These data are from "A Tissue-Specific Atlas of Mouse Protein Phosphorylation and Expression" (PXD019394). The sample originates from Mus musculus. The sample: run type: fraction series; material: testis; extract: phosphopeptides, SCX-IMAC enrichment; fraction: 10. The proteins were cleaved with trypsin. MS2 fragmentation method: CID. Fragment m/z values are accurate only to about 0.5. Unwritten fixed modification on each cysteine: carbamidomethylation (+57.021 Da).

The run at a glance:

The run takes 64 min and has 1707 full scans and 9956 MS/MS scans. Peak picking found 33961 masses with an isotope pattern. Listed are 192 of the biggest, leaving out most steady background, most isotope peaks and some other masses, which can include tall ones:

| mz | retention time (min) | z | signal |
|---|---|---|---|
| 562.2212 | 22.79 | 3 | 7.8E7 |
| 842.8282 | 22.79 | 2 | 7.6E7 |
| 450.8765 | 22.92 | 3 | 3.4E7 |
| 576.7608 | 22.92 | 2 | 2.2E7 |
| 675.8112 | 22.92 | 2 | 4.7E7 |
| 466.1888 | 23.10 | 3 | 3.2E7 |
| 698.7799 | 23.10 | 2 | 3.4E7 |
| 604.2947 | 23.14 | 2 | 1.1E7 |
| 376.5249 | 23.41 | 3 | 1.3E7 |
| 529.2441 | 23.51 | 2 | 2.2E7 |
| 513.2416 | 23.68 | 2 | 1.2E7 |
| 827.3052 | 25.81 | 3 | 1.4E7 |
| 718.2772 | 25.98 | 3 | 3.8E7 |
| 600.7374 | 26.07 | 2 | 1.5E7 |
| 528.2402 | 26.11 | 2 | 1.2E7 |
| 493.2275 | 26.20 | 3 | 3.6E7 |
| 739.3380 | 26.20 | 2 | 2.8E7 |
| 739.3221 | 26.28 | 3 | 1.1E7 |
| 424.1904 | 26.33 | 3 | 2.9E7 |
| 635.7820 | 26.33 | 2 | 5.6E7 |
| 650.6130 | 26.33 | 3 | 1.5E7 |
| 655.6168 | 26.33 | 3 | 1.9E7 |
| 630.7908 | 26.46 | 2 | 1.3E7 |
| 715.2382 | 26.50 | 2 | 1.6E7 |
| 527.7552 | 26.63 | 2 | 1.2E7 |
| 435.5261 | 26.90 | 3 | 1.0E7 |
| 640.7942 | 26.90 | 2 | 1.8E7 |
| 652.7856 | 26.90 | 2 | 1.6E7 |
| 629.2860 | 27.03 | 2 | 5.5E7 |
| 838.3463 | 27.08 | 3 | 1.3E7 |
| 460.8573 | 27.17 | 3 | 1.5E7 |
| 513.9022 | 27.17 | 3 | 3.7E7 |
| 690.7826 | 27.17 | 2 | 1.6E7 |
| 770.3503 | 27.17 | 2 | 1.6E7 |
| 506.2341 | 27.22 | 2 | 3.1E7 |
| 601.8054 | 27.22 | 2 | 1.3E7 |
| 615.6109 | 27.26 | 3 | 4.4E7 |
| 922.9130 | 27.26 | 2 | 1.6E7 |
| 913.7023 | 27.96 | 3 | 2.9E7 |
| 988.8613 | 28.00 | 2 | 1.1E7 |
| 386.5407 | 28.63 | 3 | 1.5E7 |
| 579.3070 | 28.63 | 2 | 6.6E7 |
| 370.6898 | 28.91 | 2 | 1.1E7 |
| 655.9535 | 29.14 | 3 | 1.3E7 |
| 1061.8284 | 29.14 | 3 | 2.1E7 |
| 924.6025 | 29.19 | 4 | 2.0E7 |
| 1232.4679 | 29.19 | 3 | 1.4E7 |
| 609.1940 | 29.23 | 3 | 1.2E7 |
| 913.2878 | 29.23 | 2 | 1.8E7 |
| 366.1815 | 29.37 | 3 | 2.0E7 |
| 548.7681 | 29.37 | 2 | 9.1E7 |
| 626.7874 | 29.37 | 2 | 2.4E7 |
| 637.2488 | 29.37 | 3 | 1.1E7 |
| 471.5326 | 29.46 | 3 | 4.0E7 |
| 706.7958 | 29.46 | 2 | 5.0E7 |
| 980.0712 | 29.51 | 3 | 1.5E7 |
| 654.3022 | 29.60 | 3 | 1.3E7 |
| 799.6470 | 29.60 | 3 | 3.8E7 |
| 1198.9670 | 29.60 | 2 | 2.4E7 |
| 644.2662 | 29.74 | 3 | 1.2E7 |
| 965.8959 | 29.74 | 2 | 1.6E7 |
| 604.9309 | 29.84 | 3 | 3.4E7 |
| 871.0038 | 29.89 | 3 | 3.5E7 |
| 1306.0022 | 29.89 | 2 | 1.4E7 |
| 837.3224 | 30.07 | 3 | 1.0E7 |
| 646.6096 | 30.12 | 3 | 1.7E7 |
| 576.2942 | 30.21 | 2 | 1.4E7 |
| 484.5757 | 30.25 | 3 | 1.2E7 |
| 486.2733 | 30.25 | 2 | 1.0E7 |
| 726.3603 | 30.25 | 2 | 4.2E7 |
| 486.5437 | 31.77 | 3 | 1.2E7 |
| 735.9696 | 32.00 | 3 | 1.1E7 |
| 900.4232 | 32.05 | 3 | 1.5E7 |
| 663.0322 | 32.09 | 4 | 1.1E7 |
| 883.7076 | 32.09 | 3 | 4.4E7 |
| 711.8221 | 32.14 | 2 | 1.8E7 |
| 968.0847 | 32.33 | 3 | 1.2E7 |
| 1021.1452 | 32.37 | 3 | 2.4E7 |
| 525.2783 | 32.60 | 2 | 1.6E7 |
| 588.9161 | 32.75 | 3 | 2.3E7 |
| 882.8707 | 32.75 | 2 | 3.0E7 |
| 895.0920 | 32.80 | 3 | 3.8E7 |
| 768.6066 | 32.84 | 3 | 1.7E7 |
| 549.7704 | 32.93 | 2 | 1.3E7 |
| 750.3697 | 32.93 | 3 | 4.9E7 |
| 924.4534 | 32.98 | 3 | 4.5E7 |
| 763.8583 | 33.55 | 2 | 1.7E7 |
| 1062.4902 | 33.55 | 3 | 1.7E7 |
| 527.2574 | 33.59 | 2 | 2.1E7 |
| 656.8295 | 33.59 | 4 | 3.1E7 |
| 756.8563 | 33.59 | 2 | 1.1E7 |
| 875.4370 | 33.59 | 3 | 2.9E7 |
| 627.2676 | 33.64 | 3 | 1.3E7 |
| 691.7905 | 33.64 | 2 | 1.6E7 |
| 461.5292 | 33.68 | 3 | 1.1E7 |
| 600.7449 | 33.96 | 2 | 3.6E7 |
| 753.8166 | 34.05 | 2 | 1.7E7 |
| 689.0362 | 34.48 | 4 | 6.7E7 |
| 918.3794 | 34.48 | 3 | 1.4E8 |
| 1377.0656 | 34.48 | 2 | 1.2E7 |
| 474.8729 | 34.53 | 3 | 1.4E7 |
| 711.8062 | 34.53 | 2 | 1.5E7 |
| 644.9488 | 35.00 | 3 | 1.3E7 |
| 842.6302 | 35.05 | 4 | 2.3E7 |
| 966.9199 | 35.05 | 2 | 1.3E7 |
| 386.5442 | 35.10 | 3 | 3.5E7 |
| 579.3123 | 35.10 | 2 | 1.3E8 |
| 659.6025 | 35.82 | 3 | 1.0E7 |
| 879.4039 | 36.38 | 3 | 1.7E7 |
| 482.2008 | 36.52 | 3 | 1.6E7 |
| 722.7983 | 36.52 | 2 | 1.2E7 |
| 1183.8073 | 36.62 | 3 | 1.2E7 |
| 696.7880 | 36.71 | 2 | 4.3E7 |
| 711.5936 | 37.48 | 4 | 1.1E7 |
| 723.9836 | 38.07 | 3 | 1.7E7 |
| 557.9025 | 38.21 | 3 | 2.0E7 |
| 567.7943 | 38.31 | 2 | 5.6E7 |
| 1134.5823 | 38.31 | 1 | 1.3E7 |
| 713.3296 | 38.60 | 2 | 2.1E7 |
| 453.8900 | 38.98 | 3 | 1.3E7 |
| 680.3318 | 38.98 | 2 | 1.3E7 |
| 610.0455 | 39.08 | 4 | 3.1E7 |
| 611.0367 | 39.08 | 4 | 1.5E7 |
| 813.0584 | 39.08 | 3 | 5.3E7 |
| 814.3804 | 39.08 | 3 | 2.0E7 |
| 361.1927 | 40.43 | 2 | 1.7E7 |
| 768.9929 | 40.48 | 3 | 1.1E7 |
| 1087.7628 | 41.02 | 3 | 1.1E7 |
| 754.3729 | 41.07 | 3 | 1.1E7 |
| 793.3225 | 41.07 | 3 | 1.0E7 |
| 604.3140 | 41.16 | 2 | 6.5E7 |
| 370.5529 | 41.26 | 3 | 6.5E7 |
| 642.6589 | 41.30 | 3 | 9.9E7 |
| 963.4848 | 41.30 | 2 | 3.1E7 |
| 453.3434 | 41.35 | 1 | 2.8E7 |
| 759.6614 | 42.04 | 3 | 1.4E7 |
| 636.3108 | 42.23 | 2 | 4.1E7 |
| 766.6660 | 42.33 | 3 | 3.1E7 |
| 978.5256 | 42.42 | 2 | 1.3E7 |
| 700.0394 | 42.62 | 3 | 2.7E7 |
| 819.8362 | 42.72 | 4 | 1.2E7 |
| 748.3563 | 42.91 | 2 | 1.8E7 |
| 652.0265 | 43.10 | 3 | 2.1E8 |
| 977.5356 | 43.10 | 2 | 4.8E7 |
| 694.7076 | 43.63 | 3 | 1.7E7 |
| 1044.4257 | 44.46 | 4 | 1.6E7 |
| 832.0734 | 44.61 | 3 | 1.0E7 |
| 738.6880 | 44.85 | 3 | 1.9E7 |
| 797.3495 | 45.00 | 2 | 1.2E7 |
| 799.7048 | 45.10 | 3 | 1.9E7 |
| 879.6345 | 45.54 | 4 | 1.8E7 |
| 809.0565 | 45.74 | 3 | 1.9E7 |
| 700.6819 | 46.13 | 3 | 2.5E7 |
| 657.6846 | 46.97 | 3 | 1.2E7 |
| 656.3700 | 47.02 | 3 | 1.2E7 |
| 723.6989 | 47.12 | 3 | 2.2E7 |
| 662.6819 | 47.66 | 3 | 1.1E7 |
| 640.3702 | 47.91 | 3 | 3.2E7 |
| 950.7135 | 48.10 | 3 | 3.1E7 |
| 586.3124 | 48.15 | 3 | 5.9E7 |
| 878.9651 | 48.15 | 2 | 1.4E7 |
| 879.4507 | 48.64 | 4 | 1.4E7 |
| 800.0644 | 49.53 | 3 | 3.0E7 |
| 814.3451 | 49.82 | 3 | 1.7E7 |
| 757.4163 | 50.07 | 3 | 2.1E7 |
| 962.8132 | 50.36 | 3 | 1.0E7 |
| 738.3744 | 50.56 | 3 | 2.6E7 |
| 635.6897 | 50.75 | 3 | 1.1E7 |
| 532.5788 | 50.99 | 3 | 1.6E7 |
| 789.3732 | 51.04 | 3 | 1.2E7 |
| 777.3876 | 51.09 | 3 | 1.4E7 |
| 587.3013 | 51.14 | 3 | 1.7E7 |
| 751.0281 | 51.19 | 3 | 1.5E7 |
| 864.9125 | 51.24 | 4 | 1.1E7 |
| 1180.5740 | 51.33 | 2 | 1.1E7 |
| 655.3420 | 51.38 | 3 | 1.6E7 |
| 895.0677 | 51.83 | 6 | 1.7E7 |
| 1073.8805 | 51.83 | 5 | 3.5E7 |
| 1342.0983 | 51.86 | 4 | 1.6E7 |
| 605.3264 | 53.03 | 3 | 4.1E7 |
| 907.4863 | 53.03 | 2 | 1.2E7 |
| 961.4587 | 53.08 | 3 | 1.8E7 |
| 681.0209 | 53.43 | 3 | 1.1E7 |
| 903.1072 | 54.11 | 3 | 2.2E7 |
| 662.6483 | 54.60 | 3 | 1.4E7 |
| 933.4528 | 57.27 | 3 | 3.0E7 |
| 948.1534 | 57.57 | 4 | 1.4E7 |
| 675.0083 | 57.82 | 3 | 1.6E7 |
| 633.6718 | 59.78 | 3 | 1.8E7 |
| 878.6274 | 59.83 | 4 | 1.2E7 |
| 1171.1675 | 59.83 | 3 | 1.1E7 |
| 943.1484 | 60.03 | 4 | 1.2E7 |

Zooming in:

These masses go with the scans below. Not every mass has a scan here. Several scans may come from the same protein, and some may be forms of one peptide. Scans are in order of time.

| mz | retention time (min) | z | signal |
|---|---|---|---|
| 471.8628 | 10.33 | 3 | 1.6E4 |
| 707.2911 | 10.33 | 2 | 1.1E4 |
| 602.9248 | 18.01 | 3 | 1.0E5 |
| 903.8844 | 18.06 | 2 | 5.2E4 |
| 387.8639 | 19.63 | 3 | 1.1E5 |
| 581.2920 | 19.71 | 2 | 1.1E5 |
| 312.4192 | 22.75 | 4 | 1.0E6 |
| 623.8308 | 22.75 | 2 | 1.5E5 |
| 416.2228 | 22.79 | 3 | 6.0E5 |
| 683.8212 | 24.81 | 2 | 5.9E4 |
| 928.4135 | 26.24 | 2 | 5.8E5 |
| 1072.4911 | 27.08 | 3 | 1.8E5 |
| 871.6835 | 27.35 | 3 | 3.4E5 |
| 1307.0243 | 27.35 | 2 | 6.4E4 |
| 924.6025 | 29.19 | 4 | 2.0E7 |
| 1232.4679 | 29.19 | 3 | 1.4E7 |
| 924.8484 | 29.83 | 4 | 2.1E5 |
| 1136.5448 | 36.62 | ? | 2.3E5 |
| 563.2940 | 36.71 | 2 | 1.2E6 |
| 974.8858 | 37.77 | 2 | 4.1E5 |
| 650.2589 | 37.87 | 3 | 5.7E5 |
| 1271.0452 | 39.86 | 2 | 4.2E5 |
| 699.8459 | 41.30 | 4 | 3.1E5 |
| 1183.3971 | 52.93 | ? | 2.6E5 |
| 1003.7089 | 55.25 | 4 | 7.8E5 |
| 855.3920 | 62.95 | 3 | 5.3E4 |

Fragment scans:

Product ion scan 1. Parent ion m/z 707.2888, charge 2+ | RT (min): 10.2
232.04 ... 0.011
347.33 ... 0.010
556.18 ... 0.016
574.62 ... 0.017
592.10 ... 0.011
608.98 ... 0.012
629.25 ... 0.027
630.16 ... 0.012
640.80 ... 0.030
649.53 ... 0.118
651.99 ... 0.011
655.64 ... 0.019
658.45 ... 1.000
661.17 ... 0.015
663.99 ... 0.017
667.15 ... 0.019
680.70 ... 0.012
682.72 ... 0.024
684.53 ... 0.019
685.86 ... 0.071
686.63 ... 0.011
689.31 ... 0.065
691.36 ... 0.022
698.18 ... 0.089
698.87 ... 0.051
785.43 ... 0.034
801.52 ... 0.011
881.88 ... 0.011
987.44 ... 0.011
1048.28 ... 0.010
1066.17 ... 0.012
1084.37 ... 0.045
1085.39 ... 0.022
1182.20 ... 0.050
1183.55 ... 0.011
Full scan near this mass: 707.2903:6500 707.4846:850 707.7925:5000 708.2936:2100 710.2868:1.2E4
What each peak is: y5 at 629.25 | y5 M+1 at 630.16 | precursor-H3PO4^2 at 658.45 | precursor-H2O^2 at 698.18 | b7 at 785.43 | b10-H3PO4 at 1084.37 | b10-H3PO4 M+1 at 1085.39
Best candidate: LTQNRGDS(+79.97)DDGR
Probability correct: 0.90
Other contenders: nothing close
Source protein: Protein Njmu-R1 (Q9CYI0)

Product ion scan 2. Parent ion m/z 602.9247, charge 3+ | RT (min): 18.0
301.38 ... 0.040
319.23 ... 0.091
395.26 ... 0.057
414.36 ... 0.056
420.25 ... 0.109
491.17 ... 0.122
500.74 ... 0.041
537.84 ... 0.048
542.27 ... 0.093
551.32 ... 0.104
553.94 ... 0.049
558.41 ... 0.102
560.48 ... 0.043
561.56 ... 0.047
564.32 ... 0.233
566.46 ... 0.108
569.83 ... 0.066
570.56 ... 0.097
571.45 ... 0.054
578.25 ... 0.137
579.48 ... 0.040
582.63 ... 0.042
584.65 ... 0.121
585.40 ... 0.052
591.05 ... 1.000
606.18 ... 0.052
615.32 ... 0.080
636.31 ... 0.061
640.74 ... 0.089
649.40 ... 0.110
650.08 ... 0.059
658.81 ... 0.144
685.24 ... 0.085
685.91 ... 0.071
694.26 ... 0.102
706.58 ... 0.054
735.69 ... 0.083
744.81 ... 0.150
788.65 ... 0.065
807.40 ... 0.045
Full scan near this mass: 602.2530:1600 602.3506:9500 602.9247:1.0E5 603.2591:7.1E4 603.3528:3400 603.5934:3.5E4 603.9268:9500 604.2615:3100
What each peak is: y3 at 319.23 | y4 at 420.25 | y5 at 491.17 | b9^2 at 500.74 | b10-H2O^2 at 542.27 | b10^2 or b5-H2O at 551.32 | b12-H3PO4^2 at 566.46 | precursor-H3PO4^3 at 570.56 | y6 at 578.25 | b12^2 at 615.32 | y7 at 649.40 | b13^2 at 658.81 | b14^2 or y14-H2O^2 at 694.26 | b15^2 at 744.81 | y9 at 807.40
Best candidate: SRTGS(+79.97)ESSQTGASATSGR
Probability correct: 0.25
Other contenders: SRTGSES(+79.97)SQTGASATSGR (confidence 0.25); S(+79.97)RTGSESSQTGASATSGR (confidence 0.20); SRT(+79.97)GSESSQTGASATSGR (confidence 0.10)
Source protein: Eukaryotic translation initiation factor 4B (Eif4b, Q8BGD9), if the peptide is right

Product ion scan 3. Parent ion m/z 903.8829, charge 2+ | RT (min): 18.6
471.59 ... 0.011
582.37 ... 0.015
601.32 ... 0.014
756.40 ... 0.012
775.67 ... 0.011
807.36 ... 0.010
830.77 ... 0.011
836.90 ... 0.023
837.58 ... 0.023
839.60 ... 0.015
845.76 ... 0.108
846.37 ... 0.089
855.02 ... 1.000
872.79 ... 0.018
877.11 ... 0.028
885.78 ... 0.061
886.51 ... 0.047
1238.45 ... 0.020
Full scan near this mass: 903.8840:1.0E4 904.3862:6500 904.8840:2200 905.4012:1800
What each peak is: precursor-H3PO4^2 at 855.02 | y13 at 1238.45
Best candidate: SRTGS(+79.97)ESSQTGASATSGR
Probability correct: 0.20
Other contenders: S(+79.97)RTGSESSQTGASATSGR (confidence 0.15); SRT(+79.97)GSESSQTGASATSGR (confidence 0.05); SRTGSESS(+79.97)QTGASATSGR (confidence 0.05)
Source protein: Eukaryotic translation initiation factor 4B (Eif4b, Q8BGD9), if the peptide is right

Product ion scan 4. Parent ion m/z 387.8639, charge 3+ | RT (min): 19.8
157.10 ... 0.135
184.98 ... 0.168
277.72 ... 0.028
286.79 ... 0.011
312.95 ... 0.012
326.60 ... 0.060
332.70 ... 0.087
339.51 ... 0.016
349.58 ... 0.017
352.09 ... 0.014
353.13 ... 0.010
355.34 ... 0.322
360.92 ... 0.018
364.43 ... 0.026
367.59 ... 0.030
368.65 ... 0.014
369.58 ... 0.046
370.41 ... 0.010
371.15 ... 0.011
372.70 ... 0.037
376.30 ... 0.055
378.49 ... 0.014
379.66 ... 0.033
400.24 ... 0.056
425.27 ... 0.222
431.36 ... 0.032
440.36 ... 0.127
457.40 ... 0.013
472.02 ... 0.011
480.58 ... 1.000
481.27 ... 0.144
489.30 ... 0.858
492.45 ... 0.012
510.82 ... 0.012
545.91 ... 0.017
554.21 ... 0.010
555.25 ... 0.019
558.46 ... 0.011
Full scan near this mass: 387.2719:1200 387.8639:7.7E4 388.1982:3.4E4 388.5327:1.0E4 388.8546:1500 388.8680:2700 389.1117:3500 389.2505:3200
What each peak is: a2 or y1-H2O at 157.10 | b2 at 184.98 | y5^2 at 277.72 | y8^3 at 326.60 | b7-H3PO4^2 at 332.70 | precursor-H3PO4^3 at 355.34 | y9^3 at 364.43 | b7-H2O^2 at 372.70 | y7-H3PO4^2 at 376.30 | y3 at 400.24 | y7^2 at 425.27 | y8-H3PO4^2 or y4-NH3 at 440.36 | y8^2 at 489.30
Best candidate: ALQKS(+79.97)PGPQR
Probability correct: 0.99
Other contenders: nothing close
Source protein: Serine/threonine-protein kinase B-raf (Braf, P28028)

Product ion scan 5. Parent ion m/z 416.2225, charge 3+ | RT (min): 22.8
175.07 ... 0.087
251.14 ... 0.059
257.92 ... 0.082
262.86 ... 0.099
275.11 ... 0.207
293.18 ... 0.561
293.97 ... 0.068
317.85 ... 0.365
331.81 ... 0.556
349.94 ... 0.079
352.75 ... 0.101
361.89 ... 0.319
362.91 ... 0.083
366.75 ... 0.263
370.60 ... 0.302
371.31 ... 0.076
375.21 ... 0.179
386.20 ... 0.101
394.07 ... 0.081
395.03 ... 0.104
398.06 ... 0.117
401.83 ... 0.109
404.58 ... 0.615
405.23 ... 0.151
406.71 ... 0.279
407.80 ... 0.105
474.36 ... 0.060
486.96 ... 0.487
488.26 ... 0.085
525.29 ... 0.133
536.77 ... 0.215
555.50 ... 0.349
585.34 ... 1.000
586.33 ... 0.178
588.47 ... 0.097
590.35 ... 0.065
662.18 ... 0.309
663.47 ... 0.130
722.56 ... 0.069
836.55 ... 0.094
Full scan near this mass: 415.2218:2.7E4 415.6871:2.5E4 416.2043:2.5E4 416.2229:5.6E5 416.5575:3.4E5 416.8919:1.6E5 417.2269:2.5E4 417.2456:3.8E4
What each peak is: y1 at 175.07 | b2 at 275.11 | y5^2 at 293.18 | b5^2 at 331.81 | y6-H2O^2 at 352.75 | y6^2 at 361.89 | y9^3 at 370.60 | b6-H2O^2 at 371.31 | y3 at 375.21 | y8^2 at 486.96 | y4 at 488.26 | b4 at 525.29 | b9^2 at 536.77 | y9^2 at 555.50 | y5 at 585.34 | y5 M+1 at 586.33 | y6 at 722.56
Best candidate: HHHLHPLAER
Probability correct: 0.99
Other contenders: nothing close
Source protein: Microtubule cross-linking factor 1 (Mtcl1, Q3UHU5)

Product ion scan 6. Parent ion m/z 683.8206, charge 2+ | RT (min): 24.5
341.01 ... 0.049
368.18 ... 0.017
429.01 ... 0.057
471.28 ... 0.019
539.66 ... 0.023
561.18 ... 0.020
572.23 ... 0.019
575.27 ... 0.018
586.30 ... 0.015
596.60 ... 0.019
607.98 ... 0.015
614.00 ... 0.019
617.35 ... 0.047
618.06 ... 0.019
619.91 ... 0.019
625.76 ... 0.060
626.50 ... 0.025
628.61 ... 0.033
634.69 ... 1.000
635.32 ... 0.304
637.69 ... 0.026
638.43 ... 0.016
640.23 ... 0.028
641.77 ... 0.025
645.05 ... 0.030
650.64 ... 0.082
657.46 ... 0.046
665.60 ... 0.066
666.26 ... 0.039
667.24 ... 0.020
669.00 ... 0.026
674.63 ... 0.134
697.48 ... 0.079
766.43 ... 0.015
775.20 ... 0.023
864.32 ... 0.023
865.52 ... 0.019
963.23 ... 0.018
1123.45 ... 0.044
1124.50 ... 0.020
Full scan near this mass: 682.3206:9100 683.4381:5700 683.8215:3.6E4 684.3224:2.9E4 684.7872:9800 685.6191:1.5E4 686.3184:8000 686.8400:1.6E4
What each peak is: b7-H3PO4 at 572.23 | precursor-H3PO4^2 at 634.69 | y12^2 at 640.23 | precursor-H2O^2 at 674.63 | y6 at 697.48 | y7-H3PO4 at 766.43 | y7 at 864.32 | y8-H3PO4 at 865.52 | b11 at 1123.45 | b11 M+1 at 1124.50
Best candidate: SSASAVS(+79.97)PEARPK
Probability correct: 0.99
Other contenders: nothing close
Source protein: EZH inhibitory protein (Ezhip, B1B0V2)

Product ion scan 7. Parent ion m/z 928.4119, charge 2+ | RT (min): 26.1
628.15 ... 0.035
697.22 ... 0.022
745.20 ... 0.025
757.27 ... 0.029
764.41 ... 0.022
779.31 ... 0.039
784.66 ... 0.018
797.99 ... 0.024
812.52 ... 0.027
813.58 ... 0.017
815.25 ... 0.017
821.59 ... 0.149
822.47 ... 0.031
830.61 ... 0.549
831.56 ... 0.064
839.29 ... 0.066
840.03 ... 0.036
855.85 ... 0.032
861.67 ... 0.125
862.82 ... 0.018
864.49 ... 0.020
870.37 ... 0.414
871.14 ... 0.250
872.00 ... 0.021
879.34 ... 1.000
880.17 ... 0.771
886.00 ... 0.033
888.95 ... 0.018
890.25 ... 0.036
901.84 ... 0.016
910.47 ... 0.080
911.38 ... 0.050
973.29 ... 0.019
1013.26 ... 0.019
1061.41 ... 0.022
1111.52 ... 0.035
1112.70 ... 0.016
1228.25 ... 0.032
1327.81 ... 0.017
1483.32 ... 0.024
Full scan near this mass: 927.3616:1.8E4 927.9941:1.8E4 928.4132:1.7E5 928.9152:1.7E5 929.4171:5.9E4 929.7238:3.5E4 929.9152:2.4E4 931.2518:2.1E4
What each peak is: b6 at 628.15 | b7-H3PO4 at 697.22 | y6 at 745.20 | y14-H3PO4^2 at 779.31 | precursor-H3PO4^2 at 879.34 | y9 at 1061.41 | b10 at 1111.52 | b10 M+1 at 1112.70 | y10 at 1228.25 | b14-H3PO4 at 1483.32
Best candidate: LSSLRAS(+79.97)TSKSESS(+79.97)QK
Probability correct: 0.35
Other contenders: LSSLRAS(+79.97)TSKSES(+79.97)SQK (confidence 0.30); LSSLRAS(+79.97)TSKS(+79.97)ESSQK (confidence 0.10); LSS(+79.97)LRASTSKSESS(+79.97)QK (confidence 0.05)
Source protein: Small ribosomal subunit protein eS6 (Rps6, P62754), if the peptide is right

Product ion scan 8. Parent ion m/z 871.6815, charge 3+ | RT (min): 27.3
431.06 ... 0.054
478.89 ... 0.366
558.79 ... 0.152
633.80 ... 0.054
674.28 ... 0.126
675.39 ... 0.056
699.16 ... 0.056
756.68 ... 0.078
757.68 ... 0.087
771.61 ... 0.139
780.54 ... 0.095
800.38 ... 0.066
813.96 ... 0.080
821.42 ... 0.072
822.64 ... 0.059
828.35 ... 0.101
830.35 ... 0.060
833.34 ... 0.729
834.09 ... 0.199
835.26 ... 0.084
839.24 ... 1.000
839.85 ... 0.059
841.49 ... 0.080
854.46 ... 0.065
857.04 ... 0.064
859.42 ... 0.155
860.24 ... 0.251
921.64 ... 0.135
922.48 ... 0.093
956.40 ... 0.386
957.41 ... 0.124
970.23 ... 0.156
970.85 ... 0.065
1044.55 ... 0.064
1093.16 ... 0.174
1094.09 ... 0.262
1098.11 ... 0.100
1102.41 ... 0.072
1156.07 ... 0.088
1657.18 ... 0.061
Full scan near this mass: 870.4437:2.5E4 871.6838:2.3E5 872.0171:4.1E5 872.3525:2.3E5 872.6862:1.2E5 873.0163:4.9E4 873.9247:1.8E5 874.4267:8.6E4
What each peak is: y3 at 431.06 | y8^2 at 478.89 | y9^2 at 558.79 | y5 at 674.28 | y5 M+1 at 675.39 | y11^2 at 699.16 | y12^2 at 756.68 | b14-H3PO4^2 at 780.54 | y13^2 at 813.96 | precursor-H3PO4^3 at 839.24 | y7-H2O at 841.49 | b8-H2O at 854.46 | y7 at 859.42 | b17-H3PO4^2 or y15^2 at 921.64 | y8 at 956.40 | y8 M+1 at 957.41 | y18-H3PO4^2 at 1044.55 | y18^2 at 1093.16 | b10 at 1102.41 | b20^2 at 1156.07
Best candidate: VKAEPMDTDDNS(+79.97)NCPGQNEQQR
Probability correct: 0.98
Other contenders: nothing close
Source protein: Mediator of RNA polymerase II transcription subunit 7 (Med7, Q9CZB6)

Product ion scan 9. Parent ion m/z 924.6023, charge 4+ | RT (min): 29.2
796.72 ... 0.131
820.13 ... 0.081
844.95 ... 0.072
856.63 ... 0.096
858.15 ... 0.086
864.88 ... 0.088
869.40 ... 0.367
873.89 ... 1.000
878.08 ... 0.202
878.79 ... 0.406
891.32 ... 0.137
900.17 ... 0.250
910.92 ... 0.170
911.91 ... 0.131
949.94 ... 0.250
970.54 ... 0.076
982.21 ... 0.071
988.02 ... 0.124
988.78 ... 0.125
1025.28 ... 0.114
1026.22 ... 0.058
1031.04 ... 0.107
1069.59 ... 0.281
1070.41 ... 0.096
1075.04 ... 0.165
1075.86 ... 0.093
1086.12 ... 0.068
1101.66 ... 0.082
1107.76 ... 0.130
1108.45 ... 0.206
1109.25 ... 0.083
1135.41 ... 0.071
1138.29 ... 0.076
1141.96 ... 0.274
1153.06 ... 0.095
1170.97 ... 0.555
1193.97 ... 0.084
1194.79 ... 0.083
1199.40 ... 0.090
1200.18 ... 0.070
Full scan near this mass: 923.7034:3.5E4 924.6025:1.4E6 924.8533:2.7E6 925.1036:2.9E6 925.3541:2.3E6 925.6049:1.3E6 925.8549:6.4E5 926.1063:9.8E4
What each peak is: b16^2 at 878.79 | precursor-H3PO4^4 at 900.17 | y16^2 at 970.54 | y20^2 at 1193.97
Best candidate: VSSTDDEDTCQAGCTEDDETS(+79.97)HSDRDIDNNVK
Probability correct: 0.30
Other contenders: VSSTDDEDTCQAGCTEDDETSHS(+79.97)DRDIDNNVK (confidence 0.25); VSSTDDEDTCQAGCTEDDET(+79.97)SHSDRDIDNNVK (confidence 0.10); VSSTDDEDTCQAGCT(+79.97)EDDETSHSDRDIDNNVK (confidence 0.05)
Source protein: Testis-specific protein TSX (Tsx, P70675), if the peptide is right

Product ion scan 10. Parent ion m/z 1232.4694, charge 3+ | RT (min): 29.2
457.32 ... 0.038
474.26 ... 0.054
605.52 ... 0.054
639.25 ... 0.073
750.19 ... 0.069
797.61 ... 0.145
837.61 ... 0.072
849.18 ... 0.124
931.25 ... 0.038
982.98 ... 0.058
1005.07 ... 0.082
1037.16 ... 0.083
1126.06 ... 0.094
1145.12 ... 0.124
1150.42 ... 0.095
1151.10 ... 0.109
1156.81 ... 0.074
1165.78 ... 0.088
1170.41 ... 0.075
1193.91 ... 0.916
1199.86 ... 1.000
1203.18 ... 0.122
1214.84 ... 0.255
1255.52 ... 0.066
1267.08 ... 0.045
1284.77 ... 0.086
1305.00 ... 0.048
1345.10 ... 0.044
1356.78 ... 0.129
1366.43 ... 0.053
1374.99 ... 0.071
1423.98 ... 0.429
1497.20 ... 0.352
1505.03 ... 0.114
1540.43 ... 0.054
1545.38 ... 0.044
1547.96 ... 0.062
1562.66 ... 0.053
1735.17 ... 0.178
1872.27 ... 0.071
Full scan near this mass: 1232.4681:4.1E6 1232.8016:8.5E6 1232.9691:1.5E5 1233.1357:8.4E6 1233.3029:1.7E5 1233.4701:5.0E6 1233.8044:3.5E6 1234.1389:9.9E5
What each peak is: y4-NH3 at 457.32 | y4 at 474.26 | b8 at 849.18 | b30^3 or b31-H3PO4^3 at 1151.10 | y19^2 at 1165.78 | y20^2 at 1193.91 | precursor-H3PO4^3 at 1199.86 | y22-H2O^2 at 1284.77 | b13 at 1366.43 | y24-H3PO4^2 at 1374.99 | y24^2 at 1423.98 | y26-H3PO4^2 or b26^2 at 1497.20 | b27-H3PO4^2 at 1505.03
Best candidate: VSSTDDEDTCQAGCTEDDETSHS(+79.97)DRDIDNNVK
Probability correct: 0.45
Other contenders: VSSTDDEDTCQAGCTEDDETS(+79.97)HSDRDIDNNVK (confidence 0.25); VSSTDDEDTCQAGCT(+79.97)EDDETSHSDRDIDNNVK (confidence 0.10); VSSTDDEDTCQAGCTEDDET(+79.97)SHSDRDIDNNVK (confidence 0.10)
Source protein: Testis-specific protein TSX (Tsx, P70675)

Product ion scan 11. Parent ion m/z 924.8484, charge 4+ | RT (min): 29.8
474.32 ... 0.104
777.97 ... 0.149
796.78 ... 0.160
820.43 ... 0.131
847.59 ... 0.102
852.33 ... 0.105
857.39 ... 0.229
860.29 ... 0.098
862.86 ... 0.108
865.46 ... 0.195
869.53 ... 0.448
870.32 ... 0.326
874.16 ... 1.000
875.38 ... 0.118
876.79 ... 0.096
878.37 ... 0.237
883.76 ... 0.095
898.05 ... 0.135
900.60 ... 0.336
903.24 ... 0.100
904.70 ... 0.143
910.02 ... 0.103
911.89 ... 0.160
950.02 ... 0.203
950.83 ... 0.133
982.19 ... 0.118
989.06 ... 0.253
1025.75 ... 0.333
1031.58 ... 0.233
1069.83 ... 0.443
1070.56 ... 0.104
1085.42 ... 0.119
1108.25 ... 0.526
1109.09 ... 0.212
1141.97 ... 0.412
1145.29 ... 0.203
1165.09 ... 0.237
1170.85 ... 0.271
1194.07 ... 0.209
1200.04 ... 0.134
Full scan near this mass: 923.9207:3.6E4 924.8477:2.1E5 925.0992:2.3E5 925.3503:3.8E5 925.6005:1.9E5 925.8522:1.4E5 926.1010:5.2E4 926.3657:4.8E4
What each peak is: y4 at 474.32 | y22^3 at 862.86 | precursor-H3PO4^4 at 900.60 | y27^3 at 1069.83 | y9-H2O at 1070.56 | y18^2 at 1085.42 | y20^2 at 1194.07
Best candidate: VSSTDDEDTCQAGCTEDDETS(+79.97)HSDRDIDNNVK at M+1
Probability correct: 0.20
Other contenders: VSSTDDEDTCQAGCTEDDETSHS(+79.97)DRDIDNNVK at M+1 (confidence 0.20); VSSTDDEDTCQ(+0.98)AGCTEDDETS(+79.97)HSDRDIDNNVK (confidence 0.15); VSSTDDEDTCQAGCTEDDET(+79.97)SHSDRDIDNNVK at M+1 (confidence 0.05)
Source protein: Testis-specific protein TSX (Tsx, P70675), if the peptide is right

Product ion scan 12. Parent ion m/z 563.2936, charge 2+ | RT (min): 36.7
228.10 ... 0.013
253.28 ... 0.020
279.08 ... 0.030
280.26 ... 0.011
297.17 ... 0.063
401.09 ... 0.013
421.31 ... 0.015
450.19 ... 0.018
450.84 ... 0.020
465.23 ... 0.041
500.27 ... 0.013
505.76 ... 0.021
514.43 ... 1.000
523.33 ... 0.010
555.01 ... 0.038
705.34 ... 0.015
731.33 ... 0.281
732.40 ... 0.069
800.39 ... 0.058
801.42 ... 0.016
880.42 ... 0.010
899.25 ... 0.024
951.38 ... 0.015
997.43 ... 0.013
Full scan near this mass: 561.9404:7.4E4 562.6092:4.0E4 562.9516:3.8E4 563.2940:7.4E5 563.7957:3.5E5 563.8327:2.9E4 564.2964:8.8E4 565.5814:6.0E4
What each peak is: b2 at 228.10 | b3-H3PO4 at 297.17 | precursor-H3PO4^2 at 514.43 | precursor-NH3^2 at 555.01 | y7 at 731.33 | y7 M+1 at 732.40 | y8-H3PO4 at 800.39 | y8-H3PO4 M+1 at 801.42 | b9 at 951.38
Best candidate: KVS(+79.97)PGGVFVR
Probability correct: 0.99
Other contenders: nothing close
Source protein: Ankyrin repeat domain-containing protein 42 (Ankrd42, Q3V096)

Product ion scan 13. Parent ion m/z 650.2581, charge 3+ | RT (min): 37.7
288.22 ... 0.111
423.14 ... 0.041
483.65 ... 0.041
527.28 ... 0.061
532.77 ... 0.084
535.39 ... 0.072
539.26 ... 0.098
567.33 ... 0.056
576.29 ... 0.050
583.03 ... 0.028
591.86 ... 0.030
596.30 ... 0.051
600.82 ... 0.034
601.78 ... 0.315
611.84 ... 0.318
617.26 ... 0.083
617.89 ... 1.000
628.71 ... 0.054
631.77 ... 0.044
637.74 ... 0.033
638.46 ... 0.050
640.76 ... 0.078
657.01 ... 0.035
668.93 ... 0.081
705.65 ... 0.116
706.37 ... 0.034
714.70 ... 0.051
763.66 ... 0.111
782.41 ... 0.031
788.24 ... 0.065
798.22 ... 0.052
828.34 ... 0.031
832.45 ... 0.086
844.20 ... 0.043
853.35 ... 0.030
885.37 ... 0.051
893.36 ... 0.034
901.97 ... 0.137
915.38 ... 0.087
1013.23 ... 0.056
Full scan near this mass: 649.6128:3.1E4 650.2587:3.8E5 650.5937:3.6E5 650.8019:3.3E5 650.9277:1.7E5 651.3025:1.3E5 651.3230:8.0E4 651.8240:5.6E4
What each peak is: b10-H3PO4^2 at 483.65 | b11-H3PO4^2 at 527.28 | b10^2 at 532.77 | y9-H3PO4^2 at 535.39 | b5 at 539.26 | b11^2 at 576.29 | b12-H3PO4^2 at 591.86 | b6 at 596.30 | precursor-H3PO4^3 at 617.89 | b12-H2O^2 at 631.77 | b12^2 at 640.76 | y12^2 at 705.65 | b14-H3PO4^2 at 714.70 | b14^2 at 763.66 | b8 at 782.41 | b15-H3PO4^2 at 788.24 | y6 at 798.22 | b15-H2O^2 at 828.34 | y15^2 at 832.45 | y7 at 885.37 | b16^2 at 901.97
Best candidate: REGPVGGES(+79.97)DSEDMFEK
Probability correct: 0.98
Other contenders: nothing close
Source protein: Microtubule cross-linking factor 1 (Mtcl1, Q3UHU5)

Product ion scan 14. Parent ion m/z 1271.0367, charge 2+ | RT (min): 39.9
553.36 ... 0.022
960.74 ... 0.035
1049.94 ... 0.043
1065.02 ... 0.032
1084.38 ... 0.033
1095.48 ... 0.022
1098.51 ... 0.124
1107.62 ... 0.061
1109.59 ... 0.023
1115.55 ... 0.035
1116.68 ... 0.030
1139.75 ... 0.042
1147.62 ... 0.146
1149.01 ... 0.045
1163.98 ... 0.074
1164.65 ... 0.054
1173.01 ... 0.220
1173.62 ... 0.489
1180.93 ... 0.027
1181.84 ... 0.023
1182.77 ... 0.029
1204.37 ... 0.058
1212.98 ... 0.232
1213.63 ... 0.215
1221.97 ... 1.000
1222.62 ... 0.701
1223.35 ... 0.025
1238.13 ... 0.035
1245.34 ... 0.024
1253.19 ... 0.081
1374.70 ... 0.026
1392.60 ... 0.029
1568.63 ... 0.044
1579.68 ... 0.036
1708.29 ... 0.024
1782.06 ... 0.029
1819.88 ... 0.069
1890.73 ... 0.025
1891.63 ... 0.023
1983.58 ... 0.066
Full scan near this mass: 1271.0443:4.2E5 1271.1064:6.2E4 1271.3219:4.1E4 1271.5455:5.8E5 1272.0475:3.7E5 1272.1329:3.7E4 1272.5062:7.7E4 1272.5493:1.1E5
What each peak is: b5-H3PO4 at 553.36 | b10-H3PO4 at 1084.38 | b20-H3PO4^2 at 1098.51 | y10-H3PO4 at 1147.62 | b21-H3PO4^2 at 1149.01 | b10-H2O at 1164.65 | precursor-H3PO4^2 at 1221.97 | y10 at 1245.34 | y13-H3PO4 at 1374.70 | b15-H3PO4 at 1579.68 | y17 at 1890.73 | y17 M+1 at 1891.63
Best candidate: RVIS(+79.97)DSESDIGGS(+79.97)DVEFKPDTK
Probability correct: 0.60
Other contenders: RVISDS(+79.97)ESDIGGS(+79.97)DVEFKPDTK (confidence 0.10); RVISDSES(+79.97)DIGGS(+79.97)DVEFKPDTK (confidence 0.10); RVIS(+79.97)DSES(+79.97)DIGGSDVEFKPDTK (confidence 0.05)
Source protein: DNA mismatch repair protein Msh6 (Msh6, P54276)

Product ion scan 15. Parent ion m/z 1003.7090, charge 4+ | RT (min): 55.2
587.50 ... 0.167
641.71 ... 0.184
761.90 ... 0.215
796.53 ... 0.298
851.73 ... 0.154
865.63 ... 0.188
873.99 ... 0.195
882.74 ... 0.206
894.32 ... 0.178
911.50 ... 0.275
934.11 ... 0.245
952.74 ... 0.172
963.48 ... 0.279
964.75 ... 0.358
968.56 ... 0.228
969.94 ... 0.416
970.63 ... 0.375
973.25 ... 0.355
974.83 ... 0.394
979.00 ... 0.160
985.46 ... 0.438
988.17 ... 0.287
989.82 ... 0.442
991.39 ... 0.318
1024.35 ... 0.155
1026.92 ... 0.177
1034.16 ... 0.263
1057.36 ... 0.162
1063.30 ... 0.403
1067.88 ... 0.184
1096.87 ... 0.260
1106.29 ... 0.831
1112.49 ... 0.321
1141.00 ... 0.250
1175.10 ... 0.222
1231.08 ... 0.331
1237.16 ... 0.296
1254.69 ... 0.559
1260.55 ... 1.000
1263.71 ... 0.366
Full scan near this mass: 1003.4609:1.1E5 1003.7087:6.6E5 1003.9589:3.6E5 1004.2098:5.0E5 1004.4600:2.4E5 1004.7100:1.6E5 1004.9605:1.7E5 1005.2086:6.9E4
What each peak is: no ion series assigned
Best candidate: unknown

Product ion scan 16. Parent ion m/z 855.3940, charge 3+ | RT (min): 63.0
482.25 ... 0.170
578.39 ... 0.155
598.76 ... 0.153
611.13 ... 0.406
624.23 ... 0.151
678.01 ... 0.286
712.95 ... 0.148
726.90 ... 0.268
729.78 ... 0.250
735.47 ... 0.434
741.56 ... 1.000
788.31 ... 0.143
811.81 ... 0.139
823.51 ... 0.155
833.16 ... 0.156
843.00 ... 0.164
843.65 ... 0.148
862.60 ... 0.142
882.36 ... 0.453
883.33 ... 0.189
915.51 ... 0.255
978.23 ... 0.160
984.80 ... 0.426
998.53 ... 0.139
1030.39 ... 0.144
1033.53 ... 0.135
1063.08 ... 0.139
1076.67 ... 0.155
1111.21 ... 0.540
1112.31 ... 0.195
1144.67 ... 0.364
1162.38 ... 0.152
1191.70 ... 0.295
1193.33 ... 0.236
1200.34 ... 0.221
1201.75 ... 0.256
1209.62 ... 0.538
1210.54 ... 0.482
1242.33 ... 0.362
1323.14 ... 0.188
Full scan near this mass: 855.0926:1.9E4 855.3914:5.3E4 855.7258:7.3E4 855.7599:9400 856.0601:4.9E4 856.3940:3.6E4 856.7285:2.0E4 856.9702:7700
What each peak is: b5 at 482.25 | b6 at 611.13 | b12^2 at 678.01 | y12^2 at 726.90 | y6 at 735.47 | y7 at 882.36 | y7 M+1 at 883.33 | b16^2 at 915.51 | b9 at 998.53 | b18^2 at 1030.39 | y9 at 1111.21 | y10-NH3 at 1193.33 | b21^2 at 1209.62
Best candidate: PDGVIESNWNEIVDNFDDMNLK
Probability correct: 0.90
Other contenders: nothing close
Source protein: Eukaryotic initiation factor 4A-II (Eif4a2, P10630)

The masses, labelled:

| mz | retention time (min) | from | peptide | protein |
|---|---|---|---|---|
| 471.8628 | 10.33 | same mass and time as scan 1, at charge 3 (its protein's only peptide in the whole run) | LTQNRGDS(+79.97)DDGR | Protein Njmu-R1 (Q9CYI0) (rests on one peptide) |
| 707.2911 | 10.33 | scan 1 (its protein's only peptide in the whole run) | LTQNRGDS(+79.97)DDGR | Protein Njmu-R1 (Q9CYI0) (rests on one peptide) |
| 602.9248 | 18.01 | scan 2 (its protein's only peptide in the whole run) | SRTGS(+79.97)ESSQTGASATSGR (only a guess) | Eif4b, if the peptide is right (rests on one peptide) |
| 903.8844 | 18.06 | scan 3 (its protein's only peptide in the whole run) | SRTGS(+79.97)ESSQTGASATSGR (only a guess) | Eif4b, if the peptide is right (rests on one peptide) |
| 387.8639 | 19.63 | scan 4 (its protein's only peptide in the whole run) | ALQKS(+79.97)PGPQR | Braf (rests on one peptide) |
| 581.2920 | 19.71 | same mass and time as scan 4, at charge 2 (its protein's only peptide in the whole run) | ALQKS(+79.97)PGPQR | Braf (rests on one peptide) |
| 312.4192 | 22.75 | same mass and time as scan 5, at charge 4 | HHHLHPLAER | Mtcl1 |
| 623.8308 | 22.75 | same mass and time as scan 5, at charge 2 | HHHLHPLAER | Mtcl1 |
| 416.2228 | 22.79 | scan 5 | HHHLHPLAER | Mtcl1 |
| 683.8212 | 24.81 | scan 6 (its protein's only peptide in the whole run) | SSASAVS(+79.97)PEARPK | Ezhip (rests on one peptide) |
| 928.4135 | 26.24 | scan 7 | LSSLRAS(+79.97)TSKSESS(+79.97)QK (only a guess) | Rps6, if the peptide is right |
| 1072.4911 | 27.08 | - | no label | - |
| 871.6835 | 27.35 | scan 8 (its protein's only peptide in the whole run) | VKAEPMDTDDNS(+79.97)NCPGQNEQQR | Med7 (rests on one peptide) |
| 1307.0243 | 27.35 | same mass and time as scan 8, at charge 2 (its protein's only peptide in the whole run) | VKAEPMDTDDNS(+79.97)NCPGQNEQQR | Med7 (rests on one peptide) |
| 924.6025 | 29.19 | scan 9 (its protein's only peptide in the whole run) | VSSTDDEDTCQAGCTEDDETS(+79.97)HSDRDIDNNVK (only a guess) | Tsx, if the peptide is right (rests on one peptide) |
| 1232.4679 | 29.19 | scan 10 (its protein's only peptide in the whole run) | VSSTDDEDTCQAGCTEDDETSHS(+79.97)DRDIDNNVK (site uncertain) | Tsx (rests on one peptide) |
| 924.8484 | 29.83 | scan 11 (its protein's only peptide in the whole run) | VSSTDDEDTCQAGCTEDDETS(+79.97)HSDRDIDNNVK at M+1 (only a guess) | Tsx, if the peptide is right (rests on one peptide) |
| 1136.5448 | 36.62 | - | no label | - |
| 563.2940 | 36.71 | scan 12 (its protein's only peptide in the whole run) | KVS(+79.97)PGGVFVR | Ankrd42 (rests on one peptide) |
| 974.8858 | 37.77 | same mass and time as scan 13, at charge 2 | REGPVGGES(+79.97)DSEDMFEK | Mtcl1 |
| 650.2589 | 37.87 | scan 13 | REGPVGGES(+79.97)DSEDMFEK | Mtcl1 |
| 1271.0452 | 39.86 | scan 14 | RVIS(+79.97)DSESDIGGS(+79.97)DVEFKPDTK (site uncertain) | Msh6 |
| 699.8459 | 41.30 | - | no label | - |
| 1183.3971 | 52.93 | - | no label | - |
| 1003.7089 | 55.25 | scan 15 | no label | - |
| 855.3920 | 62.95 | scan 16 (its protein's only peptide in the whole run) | PDGVIESNWNEIVDNFDDMNLK | Eif4a2 (rests on one peptide) |

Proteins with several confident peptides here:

- Scans 5 and 13: 2 peptides of Microtubule cross-linking factor 1 (Mtcl1, Q3UHU5). These scans cover residues 26-35 and 760-776 of its 1945 residues.